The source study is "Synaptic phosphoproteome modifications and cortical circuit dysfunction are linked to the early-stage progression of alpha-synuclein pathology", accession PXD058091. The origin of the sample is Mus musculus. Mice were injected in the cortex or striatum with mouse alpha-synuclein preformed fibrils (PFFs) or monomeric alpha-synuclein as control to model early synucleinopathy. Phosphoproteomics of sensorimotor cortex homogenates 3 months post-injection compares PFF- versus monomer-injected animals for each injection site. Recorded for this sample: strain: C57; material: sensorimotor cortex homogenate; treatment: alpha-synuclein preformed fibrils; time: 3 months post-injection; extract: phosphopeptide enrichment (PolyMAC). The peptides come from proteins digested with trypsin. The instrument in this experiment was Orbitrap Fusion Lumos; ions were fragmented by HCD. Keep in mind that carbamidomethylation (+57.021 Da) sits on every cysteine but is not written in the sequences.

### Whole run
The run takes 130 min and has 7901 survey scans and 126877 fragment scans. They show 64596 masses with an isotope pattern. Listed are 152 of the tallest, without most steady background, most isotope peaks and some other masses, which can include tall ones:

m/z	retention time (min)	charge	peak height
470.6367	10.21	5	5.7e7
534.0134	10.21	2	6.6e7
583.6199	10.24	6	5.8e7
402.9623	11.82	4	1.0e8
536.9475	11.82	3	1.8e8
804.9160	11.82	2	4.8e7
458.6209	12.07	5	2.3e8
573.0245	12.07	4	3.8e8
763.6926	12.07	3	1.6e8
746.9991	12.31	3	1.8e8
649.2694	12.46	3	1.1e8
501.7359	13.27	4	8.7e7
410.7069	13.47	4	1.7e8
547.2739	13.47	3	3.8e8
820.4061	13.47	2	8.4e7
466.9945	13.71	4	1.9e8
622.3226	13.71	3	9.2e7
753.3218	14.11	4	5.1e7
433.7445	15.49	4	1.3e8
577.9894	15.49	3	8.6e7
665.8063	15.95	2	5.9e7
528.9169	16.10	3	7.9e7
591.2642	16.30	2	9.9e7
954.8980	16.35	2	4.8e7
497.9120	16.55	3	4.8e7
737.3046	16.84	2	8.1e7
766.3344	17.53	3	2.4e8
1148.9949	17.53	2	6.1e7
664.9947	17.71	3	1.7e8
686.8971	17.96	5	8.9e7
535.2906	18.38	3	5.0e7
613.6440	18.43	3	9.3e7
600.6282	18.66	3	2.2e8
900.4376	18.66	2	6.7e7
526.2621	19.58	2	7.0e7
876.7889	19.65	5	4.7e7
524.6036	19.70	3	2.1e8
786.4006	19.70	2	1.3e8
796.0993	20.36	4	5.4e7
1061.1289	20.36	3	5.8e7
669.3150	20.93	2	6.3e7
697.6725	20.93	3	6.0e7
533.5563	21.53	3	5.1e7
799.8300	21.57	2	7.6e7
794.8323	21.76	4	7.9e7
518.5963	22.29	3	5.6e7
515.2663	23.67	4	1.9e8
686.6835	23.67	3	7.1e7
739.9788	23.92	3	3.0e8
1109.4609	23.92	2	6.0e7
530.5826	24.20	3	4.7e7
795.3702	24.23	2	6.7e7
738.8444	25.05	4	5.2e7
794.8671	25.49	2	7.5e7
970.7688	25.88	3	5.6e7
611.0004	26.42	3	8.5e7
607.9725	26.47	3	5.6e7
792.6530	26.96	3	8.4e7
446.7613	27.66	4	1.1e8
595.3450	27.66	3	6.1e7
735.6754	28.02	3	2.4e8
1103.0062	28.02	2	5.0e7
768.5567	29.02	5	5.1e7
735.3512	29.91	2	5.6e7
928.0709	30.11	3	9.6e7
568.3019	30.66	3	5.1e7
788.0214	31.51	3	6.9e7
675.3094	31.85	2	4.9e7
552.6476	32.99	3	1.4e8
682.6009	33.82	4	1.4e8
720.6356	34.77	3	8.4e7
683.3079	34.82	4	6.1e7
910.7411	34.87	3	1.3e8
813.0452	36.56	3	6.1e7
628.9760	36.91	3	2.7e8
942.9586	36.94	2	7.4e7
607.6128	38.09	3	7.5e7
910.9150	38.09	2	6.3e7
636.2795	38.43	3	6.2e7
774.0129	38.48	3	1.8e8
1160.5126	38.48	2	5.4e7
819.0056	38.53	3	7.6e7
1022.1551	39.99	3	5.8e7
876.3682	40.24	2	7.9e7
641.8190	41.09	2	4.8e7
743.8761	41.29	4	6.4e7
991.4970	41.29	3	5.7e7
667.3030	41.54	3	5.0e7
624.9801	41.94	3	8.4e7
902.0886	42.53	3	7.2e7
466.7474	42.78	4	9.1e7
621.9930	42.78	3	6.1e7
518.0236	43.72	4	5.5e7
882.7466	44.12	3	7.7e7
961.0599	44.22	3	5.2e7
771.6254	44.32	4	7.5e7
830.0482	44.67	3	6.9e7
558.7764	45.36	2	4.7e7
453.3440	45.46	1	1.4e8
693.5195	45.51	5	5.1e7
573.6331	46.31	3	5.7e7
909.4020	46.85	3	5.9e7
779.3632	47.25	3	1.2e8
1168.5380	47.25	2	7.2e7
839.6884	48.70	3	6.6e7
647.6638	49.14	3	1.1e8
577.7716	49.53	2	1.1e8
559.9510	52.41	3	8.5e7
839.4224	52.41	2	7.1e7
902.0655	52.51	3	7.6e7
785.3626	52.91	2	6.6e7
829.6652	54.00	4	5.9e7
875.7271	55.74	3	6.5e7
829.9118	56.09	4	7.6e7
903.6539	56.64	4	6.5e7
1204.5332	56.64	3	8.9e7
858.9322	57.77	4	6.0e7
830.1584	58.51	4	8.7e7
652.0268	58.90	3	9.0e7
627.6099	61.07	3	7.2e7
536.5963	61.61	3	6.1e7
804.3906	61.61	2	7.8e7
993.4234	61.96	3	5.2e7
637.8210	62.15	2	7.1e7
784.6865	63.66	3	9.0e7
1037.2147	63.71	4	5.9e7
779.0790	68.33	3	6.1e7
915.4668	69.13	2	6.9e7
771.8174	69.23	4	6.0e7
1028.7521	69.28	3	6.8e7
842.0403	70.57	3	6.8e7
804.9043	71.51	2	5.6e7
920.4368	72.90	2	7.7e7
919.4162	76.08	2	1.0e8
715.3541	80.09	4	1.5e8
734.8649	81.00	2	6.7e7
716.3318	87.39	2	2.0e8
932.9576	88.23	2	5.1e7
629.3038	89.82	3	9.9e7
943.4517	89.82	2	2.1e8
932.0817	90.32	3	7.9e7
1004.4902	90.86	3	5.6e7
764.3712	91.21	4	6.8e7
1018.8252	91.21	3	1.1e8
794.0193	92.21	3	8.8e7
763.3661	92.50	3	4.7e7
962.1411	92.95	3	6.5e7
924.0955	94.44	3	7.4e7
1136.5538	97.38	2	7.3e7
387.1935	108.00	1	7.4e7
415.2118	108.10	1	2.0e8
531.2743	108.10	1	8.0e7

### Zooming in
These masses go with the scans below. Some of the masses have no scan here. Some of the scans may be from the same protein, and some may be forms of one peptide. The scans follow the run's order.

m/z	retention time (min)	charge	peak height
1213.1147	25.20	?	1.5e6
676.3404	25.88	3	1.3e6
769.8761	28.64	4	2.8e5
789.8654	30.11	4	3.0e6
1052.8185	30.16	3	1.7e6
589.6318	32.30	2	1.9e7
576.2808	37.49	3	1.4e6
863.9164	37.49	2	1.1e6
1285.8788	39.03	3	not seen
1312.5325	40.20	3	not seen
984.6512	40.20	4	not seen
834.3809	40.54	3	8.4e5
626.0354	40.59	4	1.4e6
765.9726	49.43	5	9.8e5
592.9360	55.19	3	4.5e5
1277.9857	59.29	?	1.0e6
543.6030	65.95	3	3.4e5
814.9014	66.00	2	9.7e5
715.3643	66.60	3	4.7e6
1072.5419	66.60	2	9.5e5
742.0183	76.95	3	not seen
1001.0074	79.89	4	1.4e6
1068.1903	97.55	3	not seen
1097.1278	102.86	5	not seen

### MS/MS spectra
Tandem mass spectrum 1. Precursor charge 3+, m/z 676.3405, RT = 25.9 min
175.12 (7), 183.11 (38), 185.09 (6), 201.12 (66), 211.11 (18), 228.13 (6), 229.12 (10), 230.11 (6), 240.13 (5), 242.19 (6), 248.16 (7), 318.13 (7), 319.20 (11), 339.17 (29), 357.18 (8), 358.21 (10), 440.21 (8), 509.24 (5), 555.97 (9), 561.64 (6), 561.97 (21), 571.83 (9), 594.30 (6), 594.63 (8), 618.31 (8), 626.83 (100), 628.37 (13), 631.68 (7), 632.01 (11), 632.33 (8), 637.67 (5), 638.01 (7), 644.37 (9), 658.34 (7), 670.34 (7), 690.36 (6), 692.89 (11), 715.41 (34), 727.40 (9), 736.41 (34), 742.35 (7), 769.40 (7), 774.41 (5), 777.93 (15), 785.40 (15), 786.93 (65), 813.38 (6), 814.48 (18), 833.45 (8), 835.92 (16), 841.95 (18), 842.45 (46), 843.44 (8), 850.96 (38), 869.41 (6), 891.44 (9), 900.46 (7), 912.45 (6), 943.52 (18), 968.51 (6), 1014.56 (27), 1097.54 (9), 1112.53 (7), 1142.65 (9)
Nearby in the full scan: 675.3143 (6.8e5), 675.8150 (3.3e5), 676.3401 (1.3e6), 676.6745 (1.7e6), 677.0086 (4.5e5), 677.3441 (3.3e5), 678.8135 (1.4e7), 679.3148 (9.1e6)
Proposed peptide: EVQTSELKAEVAS[Phospho]QKATK [95%]
Protein: Band 4.1-like protein 2 (Epb41l2, O70318)
Fragment matches:
* 248.16 = y2
* 319.20 = y3
* 742.35 = y6
* 813.38 = y7
* 912.45 = y8
* 1112.53 = y10
* 785.40 = y14++
* 835.92 = y15++
* 229.12 = b2
* 357.18 = b3
* 644.37 = y6-H3PO4
* 715.41 = y7-H3PO4
* 358.21 = y7-H3PO4++
* 814.48 = y8-H3PO4
* 943.52 = y9-H3PO4
* 1014.56 = y10-H3PO4
* 1142.65 = y11-H3PO4
* 571.83 = y11-H3PO4++
* 628.37 = y12-H3PO4++
* 692.89 = y13-H3PO4++
* 736.41 = y14-H3PO4++
* 786.93 = y15-H3PO4++
* 850.96 = y16-H3PO4++
* 891.44 = y16-NH3++
* 211.11 = b2-H2O
* 339.17 = b3-H2O
* 440.21 = b4-H2O
* 968.51 = b9-H2O
* 1097.54 = b10-H2O
* 201.12 = a2
* 670.34 = parent-H2O+++
* 228.13 = int. VQ
* 230.11 = int. QT
* 242.19 = int. LK
* 318.13 = int. TSE

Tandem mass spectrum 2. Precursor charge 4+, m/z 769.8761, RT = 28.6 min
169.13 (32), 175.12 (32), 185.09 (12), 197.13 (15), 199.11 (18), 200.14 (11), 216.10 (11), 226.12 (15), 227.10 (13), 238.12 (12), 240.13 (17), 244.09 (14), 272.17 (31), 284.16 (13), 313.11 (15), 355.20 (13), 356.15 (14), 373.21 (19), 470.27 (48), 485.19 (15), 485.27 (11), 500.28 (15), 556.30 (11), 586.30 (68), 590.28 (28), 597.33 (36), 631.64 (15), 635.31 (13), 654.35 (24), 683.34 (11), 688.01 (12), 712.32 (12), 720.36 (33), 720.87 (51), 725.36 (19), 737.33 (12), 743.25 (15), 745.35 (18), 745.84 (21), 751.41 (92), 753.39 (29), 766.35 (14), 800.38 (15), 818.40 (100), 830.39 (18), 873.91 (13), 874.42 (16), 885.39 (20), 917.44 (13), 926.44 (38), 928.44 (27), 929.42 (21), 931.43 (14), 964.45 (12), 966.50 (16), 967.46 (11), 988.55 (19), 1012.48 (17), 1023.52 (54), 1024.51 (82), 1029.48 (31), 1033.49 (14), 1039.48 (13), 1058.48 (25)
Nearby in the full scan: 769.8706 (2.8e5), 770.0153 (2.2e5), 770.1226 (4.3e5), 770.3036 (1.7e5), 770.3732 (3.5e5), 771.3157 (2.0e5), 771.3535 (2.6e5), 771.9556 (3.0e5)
Proposed peptide: AKEVENEQTPVSEPEEEKGSQPGPPVER [90%]
Protein: Band 4.1-like protein 2 (Epb41l2, O70318)
Fragment matches:
* 175.12 = y1
* 500.28 = y4
* 597.33 = y5
* 751.41 = y7
* 966.50 = y9
* 1023.52 = y10
* 818.40 = y15++
* 926.44 = y17++
* 1024.51 = y19++
* 683.34 = y19+++
* 200.14 = b2
* 800.38 = b7
* 928.44 = b8
* 1029.48 = b9
* 873.91 = y16-H2O++
* 874.42 = y16-NH3++
* 917.44 = y17-H2O++
* 967.46 = y18-NH3++
* 169.13 = int. PV-CO
* 197.13 = int. PV
* 199.11 = int. TP
* 216.10 = int. SQ
* 226.12 = int. QP
* 227.10 = int. EP
* 244.09 = int. EN
* 284.16 = int. PVS
* 356.15 = int. EPE
* 485.19 = int. EPEE

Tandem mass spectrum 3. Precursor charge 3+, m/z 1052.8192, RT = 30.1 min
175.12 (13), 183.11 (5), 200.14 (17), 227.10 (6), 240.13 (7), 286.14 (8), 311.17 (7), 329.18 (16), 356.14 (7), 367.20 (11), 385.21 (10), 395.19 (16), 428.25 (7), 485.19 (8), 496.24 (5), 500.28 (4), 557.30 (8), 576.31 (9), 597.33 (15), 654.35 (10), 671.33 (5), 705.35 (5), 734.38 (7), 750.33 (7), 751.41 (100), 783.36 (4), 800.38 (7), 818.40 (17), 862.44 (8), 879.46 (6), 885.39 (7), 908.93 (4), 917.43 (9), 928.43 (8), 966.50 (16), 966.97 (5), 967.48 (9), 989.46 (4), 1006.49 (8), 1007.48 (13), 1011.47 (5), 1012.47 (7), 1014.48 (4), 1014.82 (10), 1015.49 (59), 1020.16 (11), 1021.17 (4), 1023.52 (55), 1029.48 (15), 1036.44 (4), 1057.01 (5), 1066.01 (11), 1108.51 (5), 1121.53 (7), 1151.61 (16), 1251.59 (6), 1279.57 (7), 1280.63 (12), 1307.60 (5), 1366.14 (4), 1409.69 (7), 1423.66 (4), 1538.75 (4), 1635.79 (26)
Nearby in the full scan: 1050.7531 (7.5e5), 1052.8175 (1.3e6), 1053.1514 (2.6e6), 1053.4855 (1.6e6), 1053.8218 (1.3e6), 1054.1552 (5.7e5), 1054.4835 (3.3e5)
Compared with scan 2, this peptide measures about 79.96 Da heavier. The peaks in common include scan 2's b9, y1, y4, y5, y7, y9, y10 and y15++.
Proposed peptide: AKEVENEQTPVS[Phospho]EPEEEKGSQPGPPVER [99%]
Protein: Band 4.1-like protein 2 (Epb41l2, O70318)
Fragment matches:
* 175.12 = y1
* 500.28 = y4
* 597.33 = y5
* 654.35 = y6
* 751.41 = y7
* 879.46 = y8
* 966.50 = y9
* 1023.52 = y10
* 1151.61 = y11
* 576.31 = y11++
* 1409.69 = y13
* 705.35 = y13++
* 1538.75 = y14
* 1635.79 = y15
* 818.40 = y15++
* 200.14 = b2
* 329.18 = b3
* 428.25 = b4
* 557.30 = b5
* 671.33 = b6
* 800.38 = b7
* 928.43 = b8
* 1029.48 = b9
* 734.38 = y7-NH3
* 862.44 = y8-NH3
* 1006.49 = y10-NH3
* 917.43 = y17-H3PO4++
* 966.97 = y18-H3PO4++
* 1015.49 = y19-H3PO4++
* 1066.01 = y20-H3PO4++
* 1251.59 = y23-H3PO4++
* 183.11 = b2-NH3
* 311.17 = b3-H2O
* 1011.47 = b9-H2O
* 1423.66 = b13-H3PO4
* 1020.16 = parent-H3PO4+++
* 227.10 = int. EP
* 356.14 = int. EPE
* 485.19 = int. EPEE

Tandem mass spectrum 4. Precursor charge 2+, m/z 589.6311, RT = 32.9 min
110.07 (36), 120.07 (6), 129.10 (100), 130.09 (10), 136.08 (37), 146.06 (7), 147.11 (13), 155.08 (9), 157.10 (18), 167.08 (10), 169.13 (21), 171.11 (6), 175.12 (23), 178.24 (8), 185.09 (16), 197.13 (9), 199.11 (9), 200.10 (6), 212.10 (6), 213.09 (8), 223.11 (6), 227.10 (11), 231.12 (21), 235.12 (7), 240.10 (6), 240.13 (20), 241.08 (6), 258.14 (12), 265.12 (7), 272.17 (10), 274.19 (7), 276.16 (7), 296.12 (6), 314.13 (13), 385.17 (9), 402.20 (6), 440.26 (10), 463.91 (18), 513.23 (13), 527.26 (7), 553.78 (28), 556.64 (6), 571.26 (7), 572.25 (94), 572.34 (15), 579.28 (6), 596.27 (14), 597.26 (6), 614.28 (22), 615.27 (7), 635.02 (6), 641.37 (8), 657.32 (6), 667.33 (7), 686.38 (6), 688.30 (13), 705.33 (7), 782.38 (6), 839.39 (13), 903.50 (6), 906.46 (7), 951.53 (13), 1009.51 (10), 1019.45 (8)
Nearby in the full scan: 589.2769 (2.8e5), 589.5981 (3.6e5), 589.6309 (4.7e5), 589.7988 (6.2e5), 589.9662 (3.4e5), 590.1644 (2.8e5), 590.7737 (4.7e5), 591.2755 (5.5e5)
Proposed peptide: unknown

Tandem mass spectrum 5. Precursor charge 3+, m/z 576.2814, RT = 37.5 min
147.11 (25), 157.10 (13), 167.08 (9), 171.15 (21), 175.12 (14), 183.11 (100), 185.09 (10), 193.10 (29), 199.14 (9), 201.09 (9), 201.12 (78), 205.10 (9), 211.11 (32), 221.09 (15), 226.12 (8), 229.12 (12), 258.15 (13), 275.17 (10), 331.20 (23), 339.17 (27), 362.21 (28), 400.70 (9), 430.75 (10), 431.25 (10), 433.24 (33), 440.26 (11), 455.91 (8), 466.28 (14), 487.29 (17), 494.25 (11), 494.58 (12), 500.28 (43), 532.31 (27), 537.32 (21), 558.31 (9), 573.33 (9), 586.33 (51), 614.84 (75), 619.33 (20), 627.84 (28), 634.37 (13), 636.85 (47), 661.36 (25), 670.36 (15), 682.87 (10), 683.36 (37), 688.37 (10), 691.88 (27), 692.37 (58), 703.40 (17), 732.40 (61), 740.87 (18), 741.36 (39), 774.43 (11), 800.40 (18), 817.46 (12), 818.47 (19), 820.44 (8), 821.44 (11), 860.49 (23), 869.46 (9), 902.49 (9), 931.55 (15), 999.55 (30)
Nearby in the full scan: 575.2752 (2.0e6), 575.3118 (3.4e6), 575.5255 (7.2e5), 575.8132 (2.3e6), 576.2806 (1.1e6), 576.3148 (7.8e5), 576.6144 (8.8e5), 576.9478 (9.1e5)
Proposed peptide: EVQTS[Phospho]ELKAEVASQK [95%]
Protein: Band 4.1-like protein 2 (Epb41l2, O70318)
Fragment matches:
* 147.11 = y1
* 275.17 = y2
* 362.21 = y3
* 433.24 = y4
* 532.31 = y5
* 661.36 = y6
* 732.40 = y7
* 860.49 = y8
* 430.75 = y8++
* 487.29 = y9++
* 229.12 = b2
* 258.15 = y2-NH3
* 586.33 = y11-H3PO4++
* 636.85 = y12-H3PO4++
* 740.87 = y13-H2O++
* 211.11 = b2-H2O
* 339.17 = b3-H2O
* 201.12 = a2
* 431.25 = y8++ isotope

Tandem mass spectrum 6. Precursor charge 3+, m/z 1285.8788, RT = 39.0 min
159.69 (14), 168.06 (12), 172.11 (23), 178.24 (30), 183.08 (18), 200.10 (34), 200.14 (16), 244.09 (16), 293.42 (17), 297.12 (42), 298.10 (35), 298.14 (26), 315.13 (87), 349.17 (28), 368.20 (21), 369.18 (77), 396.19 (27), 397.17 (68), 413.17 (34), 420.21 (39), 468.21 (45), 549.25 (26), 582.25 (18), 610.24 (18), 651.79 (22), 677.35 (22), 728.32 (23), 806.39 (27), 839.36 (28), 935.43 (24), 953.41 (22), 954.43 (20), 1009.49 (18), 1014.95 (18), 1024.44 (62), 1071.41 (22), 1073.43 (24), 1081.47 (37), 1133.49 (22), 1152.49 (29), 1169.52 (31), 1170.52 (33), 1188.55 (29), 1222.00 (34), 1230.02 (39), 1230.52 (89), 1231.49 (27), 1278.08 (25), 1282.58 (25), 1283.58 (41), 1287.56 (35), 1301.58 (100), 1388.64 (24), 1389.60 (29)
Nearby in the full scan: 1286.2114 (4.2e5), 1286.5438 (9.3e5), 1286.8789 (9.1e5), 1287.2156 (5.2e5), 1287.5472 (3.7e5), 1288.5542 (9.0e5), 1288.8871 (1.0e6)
Proposed peptide: QADVADQQTTELPAENGETENQSPAS[Phospho]EEEKEAKSD [85%]; else anything else [15%]
Protein: Non-histone chromosomal protein HMG-14 (Hmgn1, P18608)
Fragment matches:
* 349.17 = y3
* 420.21 = y4
* 549.25 = y5
* 677.35 = y6
* 806.39 = y7
* 935.43 = y8
* 200.10 = b2
* 315.13 = b3
* 728.32 = b7
* 1133.49 = y10-H3PO4
* 1301.58 = y12-H3PO4
* 183.08 = b2-NH3
* 297.12 = b3-H2O
* 298.10 = b3-NH3
* 396.19 = b4-H2O
* 397.17 = b4-NH3
* 582.25 = b6-H2O
* 839.36 = b8-NH3
* 1169.52 = b11-H2O
* 1282.58 = b12-H2O
* 1283.58 = b12-NH3
* 172.11 = a2
* 200.14 = int. AK
* 244.09 = int. DQ
* 298.14 = int. PAE
* 1170.52 = b11-H2O isotope

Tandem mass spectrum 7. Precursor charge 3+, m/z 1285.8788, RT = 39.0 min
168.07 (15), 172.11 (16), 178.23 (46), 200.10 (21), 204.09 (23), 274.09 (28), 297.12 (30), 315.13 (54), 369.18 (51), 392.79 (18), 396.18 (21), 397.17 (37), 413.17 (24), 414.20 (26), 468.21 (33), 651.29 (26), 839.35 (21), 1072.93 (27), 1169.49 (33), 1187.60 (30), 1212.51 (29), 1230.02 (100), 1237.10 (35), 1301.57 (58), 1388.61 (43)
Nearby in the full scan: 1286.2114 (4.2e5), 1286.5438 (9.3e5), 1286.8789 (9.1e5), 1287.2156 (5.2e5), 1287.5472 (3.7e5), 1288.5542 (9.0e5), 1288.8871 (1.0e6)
Proposed peptide: QADVADQQTTELPAENGETENQSPASEEEKEAKS[Phospho]D [30%]; else QADVADQQTTELPAENGETENQSPAS[Phospho]EEEKEAKSD [30%]; else anything else [40%]
Localization is not certain.
Protein: Non-histone chromosomal protein HMG-14 (Hmgn1, P18608), if the peptide is right
Fragment matches, assuming the first:
* 1072.93 = y19++
* 200.10 = b2
* 315.13 = b3
* 414.20 = b4
* 1301.57 = y12-H3PO4
* 651.29 = y12-H3PO4++
* 1388.61 = y13-H3PO4
* 297.12 = b3-H2O
* 396.18 = b4-H2O
* 397.17 = b4-NH3
* 468.21 = b5-NH3
* 839.35 = b8-NH3
* 1169.49 = b11-H2O
* 172.11 = a2

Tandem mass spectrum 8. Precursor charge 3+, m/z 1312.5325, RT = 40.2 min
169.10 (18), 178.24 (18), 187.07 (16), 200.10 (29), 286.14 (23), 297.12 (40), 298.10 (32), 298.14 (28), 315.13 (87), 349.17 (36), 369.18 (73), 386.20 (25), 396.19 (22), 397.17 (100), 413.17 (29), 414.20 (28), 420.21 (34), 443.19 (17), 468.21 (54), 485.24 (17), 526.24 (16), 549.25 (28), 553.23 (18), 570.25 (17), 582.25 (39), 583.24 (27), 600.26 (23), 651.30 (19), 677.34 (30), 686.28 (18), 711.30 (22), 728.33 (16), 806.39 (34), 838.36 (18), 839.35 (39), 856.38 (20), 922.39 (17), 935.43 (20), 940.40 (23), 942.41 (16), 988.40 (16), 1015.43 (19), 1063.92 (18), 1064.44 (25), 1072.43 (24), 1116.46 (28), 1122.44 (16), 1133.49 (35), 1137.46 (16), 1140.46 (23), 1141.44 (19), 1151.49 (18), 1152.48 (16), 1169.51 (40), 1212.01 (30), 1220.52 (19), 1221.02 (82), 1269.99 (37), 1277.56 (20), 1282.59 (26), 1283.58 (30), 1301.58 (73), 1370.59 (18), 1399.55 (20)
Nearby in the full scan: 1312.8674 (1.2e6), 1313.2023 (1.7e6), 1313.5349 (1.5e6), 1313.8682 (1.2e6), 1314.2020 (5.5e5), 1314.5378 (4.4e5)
Against scan 6, this peptide measures about 79.96 Da heavier. Recurring here: scan 6's b3, b7, y3, y4, y5, y6, y7 and y8.
Proposed peptide: QADVADQQTTELPAENGETENQS[Phospho]PAS[Phospho]EEEKEAKSD [90%]; else QADVADQQTTELPAENGET[Phospho]ENQSPAS[Phospho]EEEKEAKSD [5%]
Localization is not certain.
Protein: Non-histone chromosomal protein HMG-14 (Hmgn1, P18608)
Fragment matches, assuming the first:
* 349.17 = y3
* 420.21 = y4
* 549.25 = y5
* 677.34 = y6
* 806.39 = y7
* 935.43 = y8
* 468.21 = y8++
* 1399.55 = y12
* 1269.99 = y22++
* 200.10 = b2
* 315.13 = b3
* 414.20 = b4
* 485.24 = b5
* 600.26 = b6
* 728.33 = b7
* 856.38 = b8
* 1133.49 = y10-H3PO4
* 1301.58 = y12-H3PO4
* 651.30 = y12-H3PO4++
* 1063.92 = y19-H3PO4++
* 297.12 = b3-H2O
* 298.10 = b3-NH3
* 396.19 = b4-H2O
* 397.17 = b4-NH3
* 582.25 = b6-H2O
* 583.24 = b6-NH3
* 711.30 = b7-NH3
* 838.36 = b8-H2O
* 839.35 = b8-NH3
* 940.40 = b9-NH3
* 1169.51 = b11-H2O
* 1282.59 = b12-H2O
* 1283.58 = b12-NH3
* 386.20 = a4
* 169.10 = int. PA
* 187.07 = int. AD
* 286.14 = int. ADV
* 298.14 = int. PAE
* 443.19 = int. ADQQ

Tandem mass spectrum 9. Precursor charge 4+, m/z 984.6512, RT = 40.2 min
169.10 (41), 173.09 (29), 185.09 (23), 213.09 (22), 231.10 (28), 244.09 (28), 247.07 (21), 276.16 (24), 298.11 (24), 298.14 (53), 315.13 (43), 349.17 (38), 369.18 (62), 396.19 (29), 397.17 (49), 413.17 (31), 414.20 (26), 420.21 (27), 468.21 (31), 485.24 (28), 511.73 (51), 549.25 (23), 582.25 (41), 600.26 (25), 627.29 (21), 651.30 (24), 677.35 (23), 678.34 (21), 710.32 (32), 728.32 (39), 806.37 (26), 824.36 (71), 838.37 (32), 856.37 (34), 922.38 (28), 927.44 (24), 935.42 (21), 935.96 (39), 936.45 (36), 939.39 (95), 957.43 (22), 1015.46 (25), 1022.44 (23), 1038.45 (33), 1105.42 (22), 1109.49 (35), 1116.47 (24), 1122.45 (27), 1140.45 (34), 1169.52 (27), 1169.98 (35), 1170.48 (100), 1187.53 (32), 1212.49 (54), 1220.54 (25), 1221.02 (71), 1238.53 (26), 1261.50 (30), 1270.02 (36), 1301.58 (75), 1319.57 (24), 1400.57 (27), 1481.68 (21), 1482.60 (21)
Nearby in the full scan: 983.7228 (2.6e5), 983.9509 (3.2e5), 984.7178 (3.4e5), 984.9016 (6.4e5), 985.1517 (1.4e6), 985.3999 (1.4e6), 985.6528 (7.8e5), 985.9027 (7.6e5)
The same neutral mass as scan 8, in a different charge state and at about the same time. The peaks in common include scan 8's b6, b7, b8, y3, y4, y5, y6 and y8.
Proposed peptide: QADVADQQTTELPAENGETENQS[Phospho]PAS[Phospho]EEEKEAKSD [75%]; else QADVADQQTTELPAENGET[Phospho]ENQSPAS[Phospho]EEEKEAKSD [10%]
Localization is not certain.
Protein: Non-histone chromosomal protein HMG-14 (Hmgn1, P18608)
Fragment matches, assuming the first:
* 349.17 = y3
* 420.21 = y4
* 549.25 = y5
* 677.35 = y6
* 935.42 = y8
* 315.13 = b3
* 414.20 = b4
* 485.24 = b5
* 600.26 = b6
* 728.32 = b7
* 856.37 = b8
* 957.43 = b9
* 1187.53 = b11
* 1301.58 = y12-H3PO4
* 651.30 = y12-H3PO4++
* 298.11 = b3-NH3
* 396.19 = b4-H2O
* 397.17 = b4-NH3
* 468.21 = b5-NH3
* 582.25 = b6-H2O
* 710.32 = b7-H2O
* 838.37 = b8-H2O
* 1169.52 = b11-H2O
* 1170.48 = b11-NH3
* 298.14 = int. PAE

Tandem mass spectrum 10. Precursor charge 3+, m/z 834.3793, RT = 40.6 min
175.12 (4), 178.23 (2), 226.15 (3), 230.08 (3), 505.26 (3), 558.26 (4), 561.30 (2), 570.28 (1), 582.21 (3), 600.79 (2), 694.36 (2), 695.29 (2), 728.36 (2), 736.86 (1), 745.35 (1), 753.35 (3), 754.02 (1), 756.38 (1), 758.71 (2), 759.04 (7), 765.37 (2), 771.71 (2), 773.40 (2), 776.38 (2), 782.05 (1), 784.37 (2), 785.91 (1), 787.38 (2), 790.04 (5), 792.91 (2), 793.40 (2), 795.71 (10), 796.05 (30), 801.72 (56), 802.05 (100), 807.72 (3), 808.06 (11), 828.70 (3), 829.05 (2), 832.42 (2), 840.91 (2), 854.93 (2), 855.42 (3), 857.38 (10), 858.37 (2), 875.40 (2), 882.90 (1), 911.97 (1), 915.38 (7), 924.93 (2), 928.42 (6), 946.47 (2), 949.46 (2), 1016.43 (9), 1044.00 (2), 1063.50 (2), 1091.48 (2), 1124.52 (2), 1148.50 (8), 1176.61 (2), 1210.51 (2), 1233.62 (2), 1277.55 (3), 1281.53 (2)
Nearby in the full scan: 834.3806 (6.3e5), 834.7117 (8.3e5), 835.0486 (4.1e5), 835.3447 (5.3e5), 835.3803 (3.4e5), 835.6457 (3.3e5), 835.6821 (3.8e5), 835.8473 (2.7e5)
Proposed peptide: EGNVRVS[Phospho]RELAGHTGYLSCCR [90%]
Protein: Guanine nucleotide-binding protein G(I)/G(S)/G(T) subunit beta-1 (Gnb1, P62874)
Fragment matches:
* 175.12 = y1
* 582.21 = y4
* 695.29 = y5
* 858.37 = y6
* 915.38 = y7
* 1016.43 = y8
* 1210.51 = y10
* 1281.53 = y11
* 505.26 = b9-H3PO4++
* 694.36 = b13-H3PO4++
* 773.40 = b15-H3PO4++
* 854.93 = b16-H3PO4++
* 801.72 = parent-H3PO4+++
* 828.70 = parent-NH3+++
* 802.05 = parent-H3PO4+++ isotope
* 855.42 = b16-H3PO4++ isotope

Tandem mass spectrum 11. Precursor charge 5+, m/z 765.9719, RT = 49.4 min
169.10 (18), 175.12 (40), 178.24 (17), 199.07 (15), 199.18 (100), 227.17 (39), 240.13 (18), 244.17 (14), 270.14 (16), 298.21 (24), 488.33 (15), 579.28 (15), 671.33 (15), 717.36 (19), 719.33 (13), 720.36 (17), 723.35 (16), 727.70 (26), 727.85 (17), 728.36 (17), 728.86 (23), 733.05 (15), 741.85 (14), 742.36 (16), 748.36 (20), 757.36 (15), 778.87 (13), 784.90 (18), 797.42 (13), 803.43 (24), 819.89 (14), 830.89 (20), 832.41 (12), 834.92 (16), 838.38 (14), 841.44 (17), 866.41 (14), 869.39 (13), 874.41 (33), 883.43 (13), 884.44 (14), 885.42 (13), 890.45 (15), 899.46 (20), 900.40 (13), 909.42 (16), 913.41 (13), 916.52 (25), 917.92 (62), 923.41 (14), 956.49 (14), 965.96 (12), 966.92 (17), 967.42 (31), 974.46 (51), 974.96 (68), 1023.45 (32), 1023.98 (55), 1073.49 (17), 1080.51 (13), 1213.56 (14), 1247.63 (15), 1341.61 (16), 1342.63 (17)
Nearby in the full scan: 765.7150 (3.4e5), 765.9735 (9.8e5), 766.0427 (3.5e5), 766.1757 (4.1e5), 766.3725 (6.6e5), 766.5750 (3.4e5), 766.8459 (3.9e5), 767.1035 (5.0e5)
Proposed peptide: LIAASSRPNQAGSEGQLVLSSSQS[Phospho]EESDLGEEGKKR with an M+1 precursor [45%]; else LIAASSRPNQAGSEGQLVLSSSQSEES[Phospho]DLGEEGKKR with an M+1 precursor [25%]; else LIAASSRPNQAGSEGQLVLSSS[Phospho]QSEESDLGEEGKKR with an M+1 precursor [15%]; else anything else [15%]
Localization is not certain.
Protein: DCC-interacting protein 13-alpha (Appl1, Q8K3H0)
Fragment matches, assuming the first:
* 175.12 = y1
* 488.33 = y4
* 803.43 = y7
* 916.52 = y8
* 1247.63 = y11
* 923.41 = y16++
* 966.92 = y17++
* 1023.45 = y18++
* 227.17 = b2
* 298.21 = b3
* 720.36 = b15++
* 723.35 = y13-H3PO4++
* 830.89 = y15-H3PO4++
* 874.41 = y16-H3PO4++
* 917.92 = y17-H3PO4++
* 974.46 = y18-H3PO4++
* 1213.56 = y22-NH3++
* 832.41 = b17-NH3++
* 199.18 = a2
* 967.42 = y17++ isotope
* 974.96 = y18-H3PO4++ isotope

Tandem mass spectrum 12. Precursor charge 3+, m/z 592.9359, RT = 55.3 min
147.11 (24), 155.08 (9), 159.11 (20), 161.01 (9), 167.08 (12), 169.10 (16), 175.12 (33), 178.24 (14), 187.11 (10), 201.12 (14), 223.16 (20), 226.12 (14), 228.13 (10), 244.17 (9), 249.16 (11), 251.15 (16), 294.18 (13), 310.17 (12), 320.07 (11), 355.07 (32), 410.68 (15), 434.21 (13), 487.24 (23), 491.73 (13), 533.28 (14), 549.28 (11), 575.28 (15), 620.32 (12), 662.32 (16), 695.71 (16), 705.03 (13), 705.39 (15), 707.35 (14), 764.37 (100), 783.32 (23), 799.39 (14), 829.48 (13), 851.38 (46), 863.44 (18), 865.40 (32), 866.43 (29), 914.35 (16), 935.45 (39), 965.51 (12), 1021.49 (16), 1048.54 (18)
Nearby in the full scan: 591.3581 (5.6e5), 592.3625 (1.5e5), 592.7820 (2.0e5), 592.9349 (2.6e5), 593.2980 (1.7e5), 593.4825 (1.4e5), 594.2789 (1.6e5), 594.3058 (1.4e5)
Proposed peptide: NRS[Phospho]FPTMVGSSVQMR [95%]
Protein: Trafficking kinesin-binding protein 1 (Trak1, Q6PD31)
Fragment matches:
* 175.12 = y1
* 434.21 = y3
* 533.28 = y4
* 620.32 = y5
* 707.35 = y6
* 764.37 = y7
* 863.44 = y8
* 783.32 = b6
* 914.35 = b7
* 487.24 = b4-H3PO4

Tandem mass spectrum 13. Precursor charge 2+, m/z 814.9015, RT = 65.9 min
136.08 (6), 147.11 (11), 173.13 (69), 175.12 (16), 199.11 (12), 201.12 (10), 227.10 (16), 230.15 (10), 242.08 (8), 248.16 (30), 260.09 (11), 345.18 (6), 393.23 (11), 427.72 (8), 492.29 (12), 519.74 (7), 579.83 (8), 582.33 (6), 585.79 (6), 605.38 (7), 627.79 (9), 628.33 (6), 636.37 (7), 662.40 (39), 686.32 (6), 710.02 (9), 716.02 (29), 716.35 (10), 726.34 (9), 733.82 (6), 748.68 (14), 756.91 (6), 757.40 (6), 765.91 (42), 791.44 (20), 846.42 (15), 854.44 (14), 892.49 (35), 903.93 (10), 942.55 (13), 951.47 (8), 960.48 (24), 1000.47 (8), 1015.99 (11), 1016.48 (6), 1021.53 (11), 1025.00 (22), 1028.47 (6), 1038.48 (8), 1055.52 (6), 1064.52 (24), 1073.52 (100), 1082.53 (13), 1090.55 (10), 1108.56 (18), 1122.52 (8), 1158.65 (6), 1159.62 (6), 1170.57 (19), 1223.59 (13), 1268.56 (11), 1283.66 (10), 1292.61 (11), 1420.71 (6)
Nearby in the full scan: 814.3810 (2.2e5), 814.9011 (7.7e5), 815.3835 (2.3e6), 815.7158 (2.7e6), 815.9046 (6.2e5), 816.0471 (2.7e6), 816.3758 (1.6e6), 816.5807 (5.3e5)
Proposed peptide: GSDLFS[Phospho]PKDAVAITK [99%]
Protein: Vacuolar protein sorting-associated protein 45 (Vps45, P97390)
Fragment matches:
* 147.11 = y1
* 248.16 = y2
* 260.09 = b3
* 1268.56 = b12
* 230.15 = y2-H2O
* 1158.65 = y11-H3PO4
* 579.83 = y11-H3PO4++
* 636.37 = y12-H3PO4++
* 242.08 = b3-H2O
* 686.32 = b7-H3PO4
* 1000.47 = b10-H3PO4
* 1170.57 = b12-H3PO4
* 585.79 = b12-H3PO4++
* 1283.66 = b13-H3PO4
* 765.91 = parent-H3PO4++
* 582.33 = int. PKDAVA

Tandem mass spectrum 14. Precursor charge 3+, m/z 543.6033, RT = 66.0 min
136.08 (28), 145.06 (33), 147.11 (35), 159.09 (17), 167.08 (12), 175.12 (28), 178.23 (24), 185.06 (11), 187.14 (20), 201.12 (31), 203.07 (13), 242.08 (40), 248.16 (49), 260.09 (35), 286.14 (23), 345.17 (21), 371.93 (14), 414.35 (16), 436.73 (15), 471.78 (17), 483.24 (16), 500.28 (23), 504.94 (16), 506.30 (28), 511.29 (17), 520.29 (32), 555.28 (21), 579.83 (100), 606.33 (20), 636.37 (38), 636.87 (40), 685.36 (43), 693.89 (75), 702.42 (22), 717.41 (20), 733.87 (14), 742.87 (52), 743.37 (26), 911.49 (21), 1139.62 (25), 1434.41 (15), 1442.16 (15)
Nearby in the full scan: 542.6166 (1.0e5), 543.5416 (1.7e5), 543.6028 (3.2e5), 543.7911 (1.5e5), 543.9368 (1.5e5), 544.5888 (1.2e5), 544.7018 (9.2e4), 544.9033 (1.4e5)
The same neutral mass as scan 13, at another charge and at about the same time. Recurring here: that scan's b3, y1 and y2.
Proposed peptide: GSDLFS[Phospho]PKDAVAITK [99%]
Protein: Vacuolar protein sorting-associated protein 45 (Vps45, P97390)
Fragment matches:
* 147.11 = y1
* 248.16 = y2
* 717.41 = y7
* 471.78 = y9++
* 555.28 = y10++
* 685.36 = y12++
* 742.87 = y13++
* 145.06 = b2
* 260.09 = b3
* 506.30 = y10-H3PO4++
* 579.83 = y11-H3PO4++
* 636.37 = y12-H3PO4++
* 693.89 = y13-H3PO4++
* 733.87 = y13-H2O++
* 242.08 = b3-H2O
* 185.06 = int. SD-H2O
* 203.07 = int. SD
* 286.14 = int. DAV
* 511.29 = int. PKDAV
* 636.87 = y12-H3PO4++ isotope

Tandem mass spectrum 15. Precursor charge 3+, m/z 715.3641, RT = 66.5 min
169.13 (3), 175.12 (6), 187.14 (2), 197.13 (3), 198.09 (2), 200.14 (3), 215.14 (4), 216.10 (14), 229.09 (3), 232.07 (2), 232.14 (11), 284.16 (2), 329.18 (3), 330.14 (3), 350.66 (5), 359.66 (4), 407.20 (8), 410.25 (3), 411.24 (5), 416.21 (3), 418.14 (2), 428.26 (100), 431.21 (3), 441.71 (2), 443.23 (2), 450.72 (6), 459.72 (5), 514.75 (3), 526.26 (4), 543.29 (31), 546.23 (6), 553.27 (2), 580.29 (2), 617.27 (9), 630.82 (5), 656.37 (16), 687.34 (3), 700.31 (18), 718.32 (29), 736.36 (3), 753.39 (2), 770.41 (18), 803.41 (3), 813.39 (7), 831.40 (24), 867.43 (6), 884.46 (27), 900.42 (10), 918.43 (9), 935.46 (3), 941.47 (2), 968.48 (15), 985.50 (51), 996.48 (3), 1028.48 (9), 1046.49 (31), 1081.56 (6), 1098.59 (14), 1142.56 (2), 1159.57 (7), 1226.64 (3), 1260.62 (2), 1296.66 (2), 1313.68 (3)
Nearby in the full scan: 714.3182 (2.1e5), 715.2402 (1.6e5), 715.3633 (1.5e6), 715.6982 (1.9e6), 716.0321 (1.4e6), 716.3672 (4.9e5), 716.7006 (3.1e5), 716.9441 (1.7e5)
Proposed peptide: KACADATLSQITNNIDPVGR [99%]
Protein: Guanine nucleotide-binding protein G(I)/G(S)/G(T) subunit beta-1 (Gnb1, P62874)
Fragment matches:
* 175.12 = y1
* 232.14 = y2
* 428.26 = y4
* 543.29 = y5
* 656.37 = y6
* 770.41 = y7
* 884.46 = y8
* 985.50 = y9
* 1098.59 = y10
* 1226.64 = y11
* 1313.68 = y12
* 200.14 = b2
* 431.21 = b4
* 546.23 = b5
* 617.27 = b6
* 718.32 = b7
* 359.66 = b7++
* 831.40 = b8
* 416.21 = b8++
* 918.43 = b9
* 459.72 = b9++
* 1046.49 = b10
* 1159.57 = b11
* 580.29 = b11++
* 1260.62 = b12
* 630.82 = b12++
* 410.25 = y4-H2O
* 411.24 = y4-NH3
* 526.26 = y5-NH3
* 753.39 = y7-NH3
* 867.43 = y8-NH3
* 968.48 = y9-NH3
* 1081.56 = y10-NH3
* 1296.66 = y12-NH3
* 700.31 = b7-H2O
* 350.66 = b7-H2O++
* 813.39 = b8-H2O
* 407.20 = b8-H2O++
* 900.42 = b9-H2O
* 450.72 = b9-H2O++
* 1028.48 = b10-H2O
* 514.75 = b10-H2O++
* 1142.56 = b11-NH3
* 803.41 = a8
* 169.13 = int. PV-CO
* 187.14 = int. TL-CO
* 197.13 = int. PV
* 198.09 = int. SQ-H2O
* 215.14 = int. TL
* 216.10 = int. SQ
* 229.09 = int. NN
* 232.07 = int. AC
* 329.18 = int. LSQ
* 330.14 = int. TNN
* 418.14 = int. ACAD
* 443.23 = int. ITNN

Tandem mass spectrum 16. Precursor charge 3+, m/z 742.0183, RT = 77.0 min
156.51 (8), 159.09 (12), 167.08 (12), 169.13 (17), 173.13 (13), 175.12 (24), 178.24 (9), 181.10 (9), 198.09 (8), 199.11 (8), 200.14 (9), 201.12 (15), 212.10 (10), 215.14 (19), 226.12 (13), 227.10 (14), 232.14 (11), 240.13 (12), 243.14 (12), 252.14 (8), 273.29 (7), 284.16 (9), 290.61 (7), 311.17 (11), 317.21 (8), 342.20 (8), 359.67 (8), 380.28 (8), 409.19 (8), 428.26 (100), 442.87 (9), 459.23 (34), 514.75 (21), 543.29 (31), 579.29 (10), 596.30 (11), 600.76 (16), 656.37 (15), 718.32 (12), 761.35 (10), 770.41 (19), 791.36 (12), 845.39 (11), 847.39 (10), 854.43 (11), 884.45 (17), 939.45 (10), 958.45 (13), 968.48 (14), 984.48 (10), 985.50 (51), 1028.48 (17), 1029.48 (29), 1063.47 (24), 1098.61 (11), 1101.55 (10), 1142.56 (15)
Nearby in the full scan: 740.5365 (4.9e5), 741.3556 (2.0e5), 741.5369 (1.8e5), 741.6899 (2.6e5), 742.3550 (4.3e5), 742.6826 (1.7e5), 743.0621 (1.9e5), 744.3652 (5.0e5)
Compared with scan 15, this peptide measures about 79.96 Da heavier. The peaks in common include scan 15's y1, y2, y4, y5, y6, y7, y8 and y9.
Proposed peptide: KACADATLS[Phospho]QITNNIDPVGR [95%]
Protein: Guanine nucleotide-binding protein G(I)/G(S)/G(T) subunit beta-1 (Gnb1, P62874)
Fragment matches:
* 175.12 = y1
* 232.14 = y2
* 428.26 = y4
* 543.29 = y5
* 656.37 = y6
* 770.41 = y7
* 884.45 = y8
* 985.50 = y9
* 200.14 = b2
* 718.32 = b7
* 359.67 = b7++
* 968.48 = y9-NH3
* 1028.48 = b10-H3PO4
* 514.75 = b10-H3PO4++
* 215.14 = int. TL

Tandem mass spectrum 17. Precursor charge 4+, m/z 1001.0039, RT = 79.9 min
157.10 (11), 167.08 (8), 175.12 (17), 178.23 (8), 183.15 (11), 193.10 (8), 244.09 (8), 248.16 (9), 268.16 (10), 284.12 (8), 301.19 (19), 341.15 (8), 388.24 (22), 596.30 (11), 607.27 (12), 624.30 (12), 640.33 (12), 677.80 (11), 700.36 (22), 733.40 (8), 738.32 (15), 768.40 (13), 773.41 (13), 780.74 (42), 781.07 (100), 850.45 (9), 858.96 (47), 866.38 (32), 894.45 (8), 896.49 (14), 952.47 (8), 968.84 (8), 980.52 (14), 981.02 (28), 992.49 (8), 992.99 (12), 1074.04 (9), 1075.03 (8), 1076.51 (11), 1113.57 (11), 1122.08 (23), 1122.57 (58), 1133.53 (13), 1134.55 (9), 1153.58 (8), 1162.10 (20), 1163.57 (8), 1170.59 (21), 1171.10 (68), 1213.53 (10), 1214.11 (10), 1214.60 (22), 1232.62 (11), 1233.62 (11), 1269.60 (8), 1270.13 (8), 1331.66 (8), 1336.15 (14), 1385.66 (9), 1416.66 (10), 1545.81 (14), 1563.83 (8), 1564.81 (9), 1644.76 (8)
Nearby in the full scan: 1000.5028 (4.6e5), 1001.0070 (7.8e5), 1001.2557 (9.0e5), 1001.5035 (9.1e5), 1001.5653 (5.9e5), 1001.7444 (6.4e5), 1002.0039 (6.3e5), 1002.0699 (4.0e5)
Proposed peptide: VSRS[Phospho]LDGAPIGVVDQSPPGEGSVPGPGVISYTTIQDGRR [45%]; else VS[Phospho]RSLDGAPIGVVDQSPPGEGSVPGPGVISYTTIQDGRR [45%]
Localization is not certain.
Protein: Band 4.1-like protein 2 (Epb41l2, O70318)
Fragment matches, assuming the first:
* 175.12 = y1
* 388.24 = y3
* 733.40 = y13++
* 858.96 = y16++
* 980.52 = y19++
* 1122.08 = y22++
* 1170.59 = y23++
* 780.74 = y23+++
* 1214.11 = y24++
* 738.32 = b6
* 866.38 = b8
* 1076.51 = b10
* 1133.53 = b11
* 1232.62 = b12
* 1331.66 = b13
* 1545.81 = y14-NH3
* 773.41 = y14-NH3++
* 850.45 = y16-NH3++
* 1113.57 = y22-NH3++
* 1162.10 = y23-NH3++
* 640.33 = b6-H3PO4
* 768.40 = b8-H3PO4
* 1214.60 = b12-H2O
* 1563.83 = b16-H3PO4
* 1644.76 = b16-NH3
* 1134.55 = b23-NH3++
* 1171.10 = b25-H3PO4++
* 157.10 = int. GV
* 244.09 = int. DQ
* 268.16 = int. PIG
* 284.12 = int. PGE
* 341.15 = int. DGAP
* 781.07 = y23+++ isotope
* 981.02 = y19++ isotope
* 1122.57 = y22++ isotope
* 1233.62 = b12 isotope

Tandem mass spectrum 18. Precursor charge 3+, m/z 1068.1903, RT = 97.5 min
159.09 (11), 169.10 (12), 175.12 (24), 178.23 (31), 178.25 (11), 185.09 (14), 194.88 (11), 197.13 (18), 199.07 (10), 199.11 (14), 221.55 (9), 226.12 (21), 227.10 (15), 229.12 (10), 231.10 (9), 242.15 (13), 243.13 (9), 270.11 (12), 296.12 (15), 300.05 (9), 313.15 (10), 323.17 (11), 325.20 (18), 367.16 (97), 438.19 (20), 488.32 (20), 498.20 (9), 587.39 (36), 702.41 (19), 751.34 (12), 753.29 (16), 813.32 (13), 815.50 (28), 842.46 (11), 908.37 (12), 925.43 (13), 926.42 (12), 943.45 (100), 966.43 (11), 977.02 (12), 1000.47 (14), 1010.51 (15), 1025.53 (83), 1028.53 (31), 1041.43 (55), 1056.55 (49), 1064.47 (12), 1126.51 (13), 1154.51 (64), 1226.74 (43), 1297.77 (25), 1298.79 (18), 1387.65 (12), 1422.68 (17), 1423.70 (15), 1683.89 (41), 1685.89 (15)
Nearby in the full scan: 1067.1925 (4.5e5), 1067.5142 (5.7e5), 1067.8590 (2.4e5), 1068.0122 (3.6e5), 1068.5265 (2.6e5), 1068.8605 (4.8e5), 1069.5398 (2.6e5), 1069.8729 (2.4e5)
Proposed peptide: unknown

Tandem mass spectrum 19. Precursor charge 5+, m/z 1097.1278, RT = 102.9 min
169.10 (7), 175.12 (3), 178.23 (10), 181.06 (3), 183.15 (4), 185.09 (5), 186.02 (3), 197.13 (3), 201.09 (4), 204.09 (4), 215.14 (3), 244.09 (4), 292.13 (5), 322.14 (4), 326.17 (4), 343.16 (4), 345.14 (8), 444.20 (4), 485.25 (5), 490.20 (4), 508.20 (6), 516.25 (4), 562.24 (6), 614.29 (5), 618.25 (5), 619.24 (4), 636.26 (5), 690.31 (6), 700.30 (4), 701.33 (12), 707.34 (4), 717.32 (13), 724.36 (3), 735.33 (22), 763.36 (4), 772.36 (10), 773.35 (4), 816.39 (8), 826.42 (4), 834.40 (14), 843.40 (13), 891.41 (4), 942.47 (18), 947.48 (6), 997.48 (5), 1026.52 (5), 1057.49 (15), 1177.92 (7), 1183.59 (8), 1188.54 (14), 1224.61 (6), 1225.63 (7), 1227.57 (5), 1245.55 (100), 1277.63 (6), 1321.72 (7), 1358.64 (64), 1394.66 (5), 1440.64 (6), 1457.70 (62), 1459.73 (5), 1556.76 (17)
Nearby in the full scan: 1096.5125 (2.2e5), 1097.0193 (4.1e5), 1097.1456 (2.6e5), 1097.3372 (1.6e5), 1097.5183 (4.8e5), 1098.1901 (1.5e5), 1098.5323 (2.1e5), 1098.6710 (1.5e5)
Proposed peptide: not identified
Some peaks fit a peptide that may have been co-isolated: AGYTDQVVIGMDVAASEFYR (2+), giving y1 175.12, b3 292.13, y3 485.25, b5 508.20, y4 614.29, b6 636.26, y5 701.33, b7 735.33, y6 772.36, b8 834.40, y7 843.40, y8 942.47, b9 947.48, y9 1057.49, y10 1188.54, y11 1245.55, y12 1358.64, y13 1457.70

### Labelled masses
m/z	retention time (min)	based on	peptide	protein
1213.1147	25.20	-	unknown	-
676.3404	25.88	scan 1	EVQTSELKAEVAS[Phospho]QKATK	Epb41l2
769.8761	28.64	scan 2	AKEVENEQTPVSEPEEEKGSQPGPPVER	Epb41l2
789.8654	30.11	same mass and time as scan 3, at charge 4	AKEVENEQTPVS[Phospho]EPEEEKGSQPGPPVER	Epb41l2
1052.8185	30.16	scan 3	AKEVENEQTPVS[Phospho]EPEEEKGSQPGPPVER	Epb41l2
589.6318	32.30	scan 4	unknown	-
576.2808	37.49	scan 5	EVQTS[Phospho]ELKAEVASQK	Epb41l2
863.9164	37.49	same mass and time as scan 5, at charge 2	EVQTS[Phospho]ELKAEVASQK	Epb41l2
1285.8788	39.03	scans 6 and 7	QADVADQQTTELPAENGETENQSPAS[Phospho]EEEKEAKSD	Hmgn1
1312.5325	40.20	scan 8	QADVADQQTTELPAENGETENQS[Phospho]PAS[Phospho]EEEKEAKSD (site uncertain)	Hmgn1
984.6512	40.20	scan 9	QADVADQQTTELPAENGETENQS[Phospho]PAS[Phospho]EEEKEAKSD (site uncertain)	Hmgn1
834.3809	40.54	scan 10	EGNVRVS[Phospho]RELAGHTGYLSCCR	Gnb1
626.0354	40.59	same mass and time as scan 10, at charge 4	EGNVRVS[Phospho]RELAGHTGYLSCCR	Gnb1
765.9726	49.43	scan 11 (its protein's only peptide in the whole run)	LIAASSRPNQAGSEGQLVLSSSQS[Phospho]EESDLGEEGKKR with an M+1 precursor (site uncertain)	Appl1 (rests on one peptide)
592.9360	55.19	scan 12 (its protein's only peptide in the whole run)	NRS[Phospho]FPTMVGSSVQMR	Trak1 (rests on one peptide)
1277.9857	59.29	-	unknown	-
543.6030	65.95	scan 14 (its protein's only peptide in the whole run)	GSDLFS[Phospho]PKDAVAITK	Vps45 (rests on one peptide)
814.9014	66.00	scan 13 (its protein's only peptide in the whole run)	GSDLFS[Phospho]PKDAVAITK	Vps45 (rests on one peptide)
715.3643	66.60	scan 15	KACADATLSQITNNIDPVGR	Gnb1
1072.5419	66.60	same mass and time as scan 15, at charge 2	KACADATLSQITNNIDPVGR	Gnb1
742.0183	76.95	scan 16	KACADATLS[Phospho]QITNNIDPVGR	Gnb1
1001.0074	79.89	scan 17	VSRS[Phospho]LDGAPIGVVDQSPPGEGSVPGPGVISYTTIQDGRR (site uncertain)	Epb41l2
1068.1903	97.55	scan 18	unknown	-
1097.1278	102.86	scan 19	unknown	-

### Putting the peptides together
- Scans 1, 2, 3, 5 and 17: 4 peptides of Band 4.1-like protein 2 (Epb41l2, O70318). These scans cover residues 27-54, 189-206 and 540-578 of its 988 residues.
- Scans 10, 15 and 16: 2 peptides of Guanine nucleotide-binding protein G(I)/G(S)/G(T) subunit beta-1 (Gnb1, P62874). These scans cover residues 23-42 and 130-150 of its 340 residues.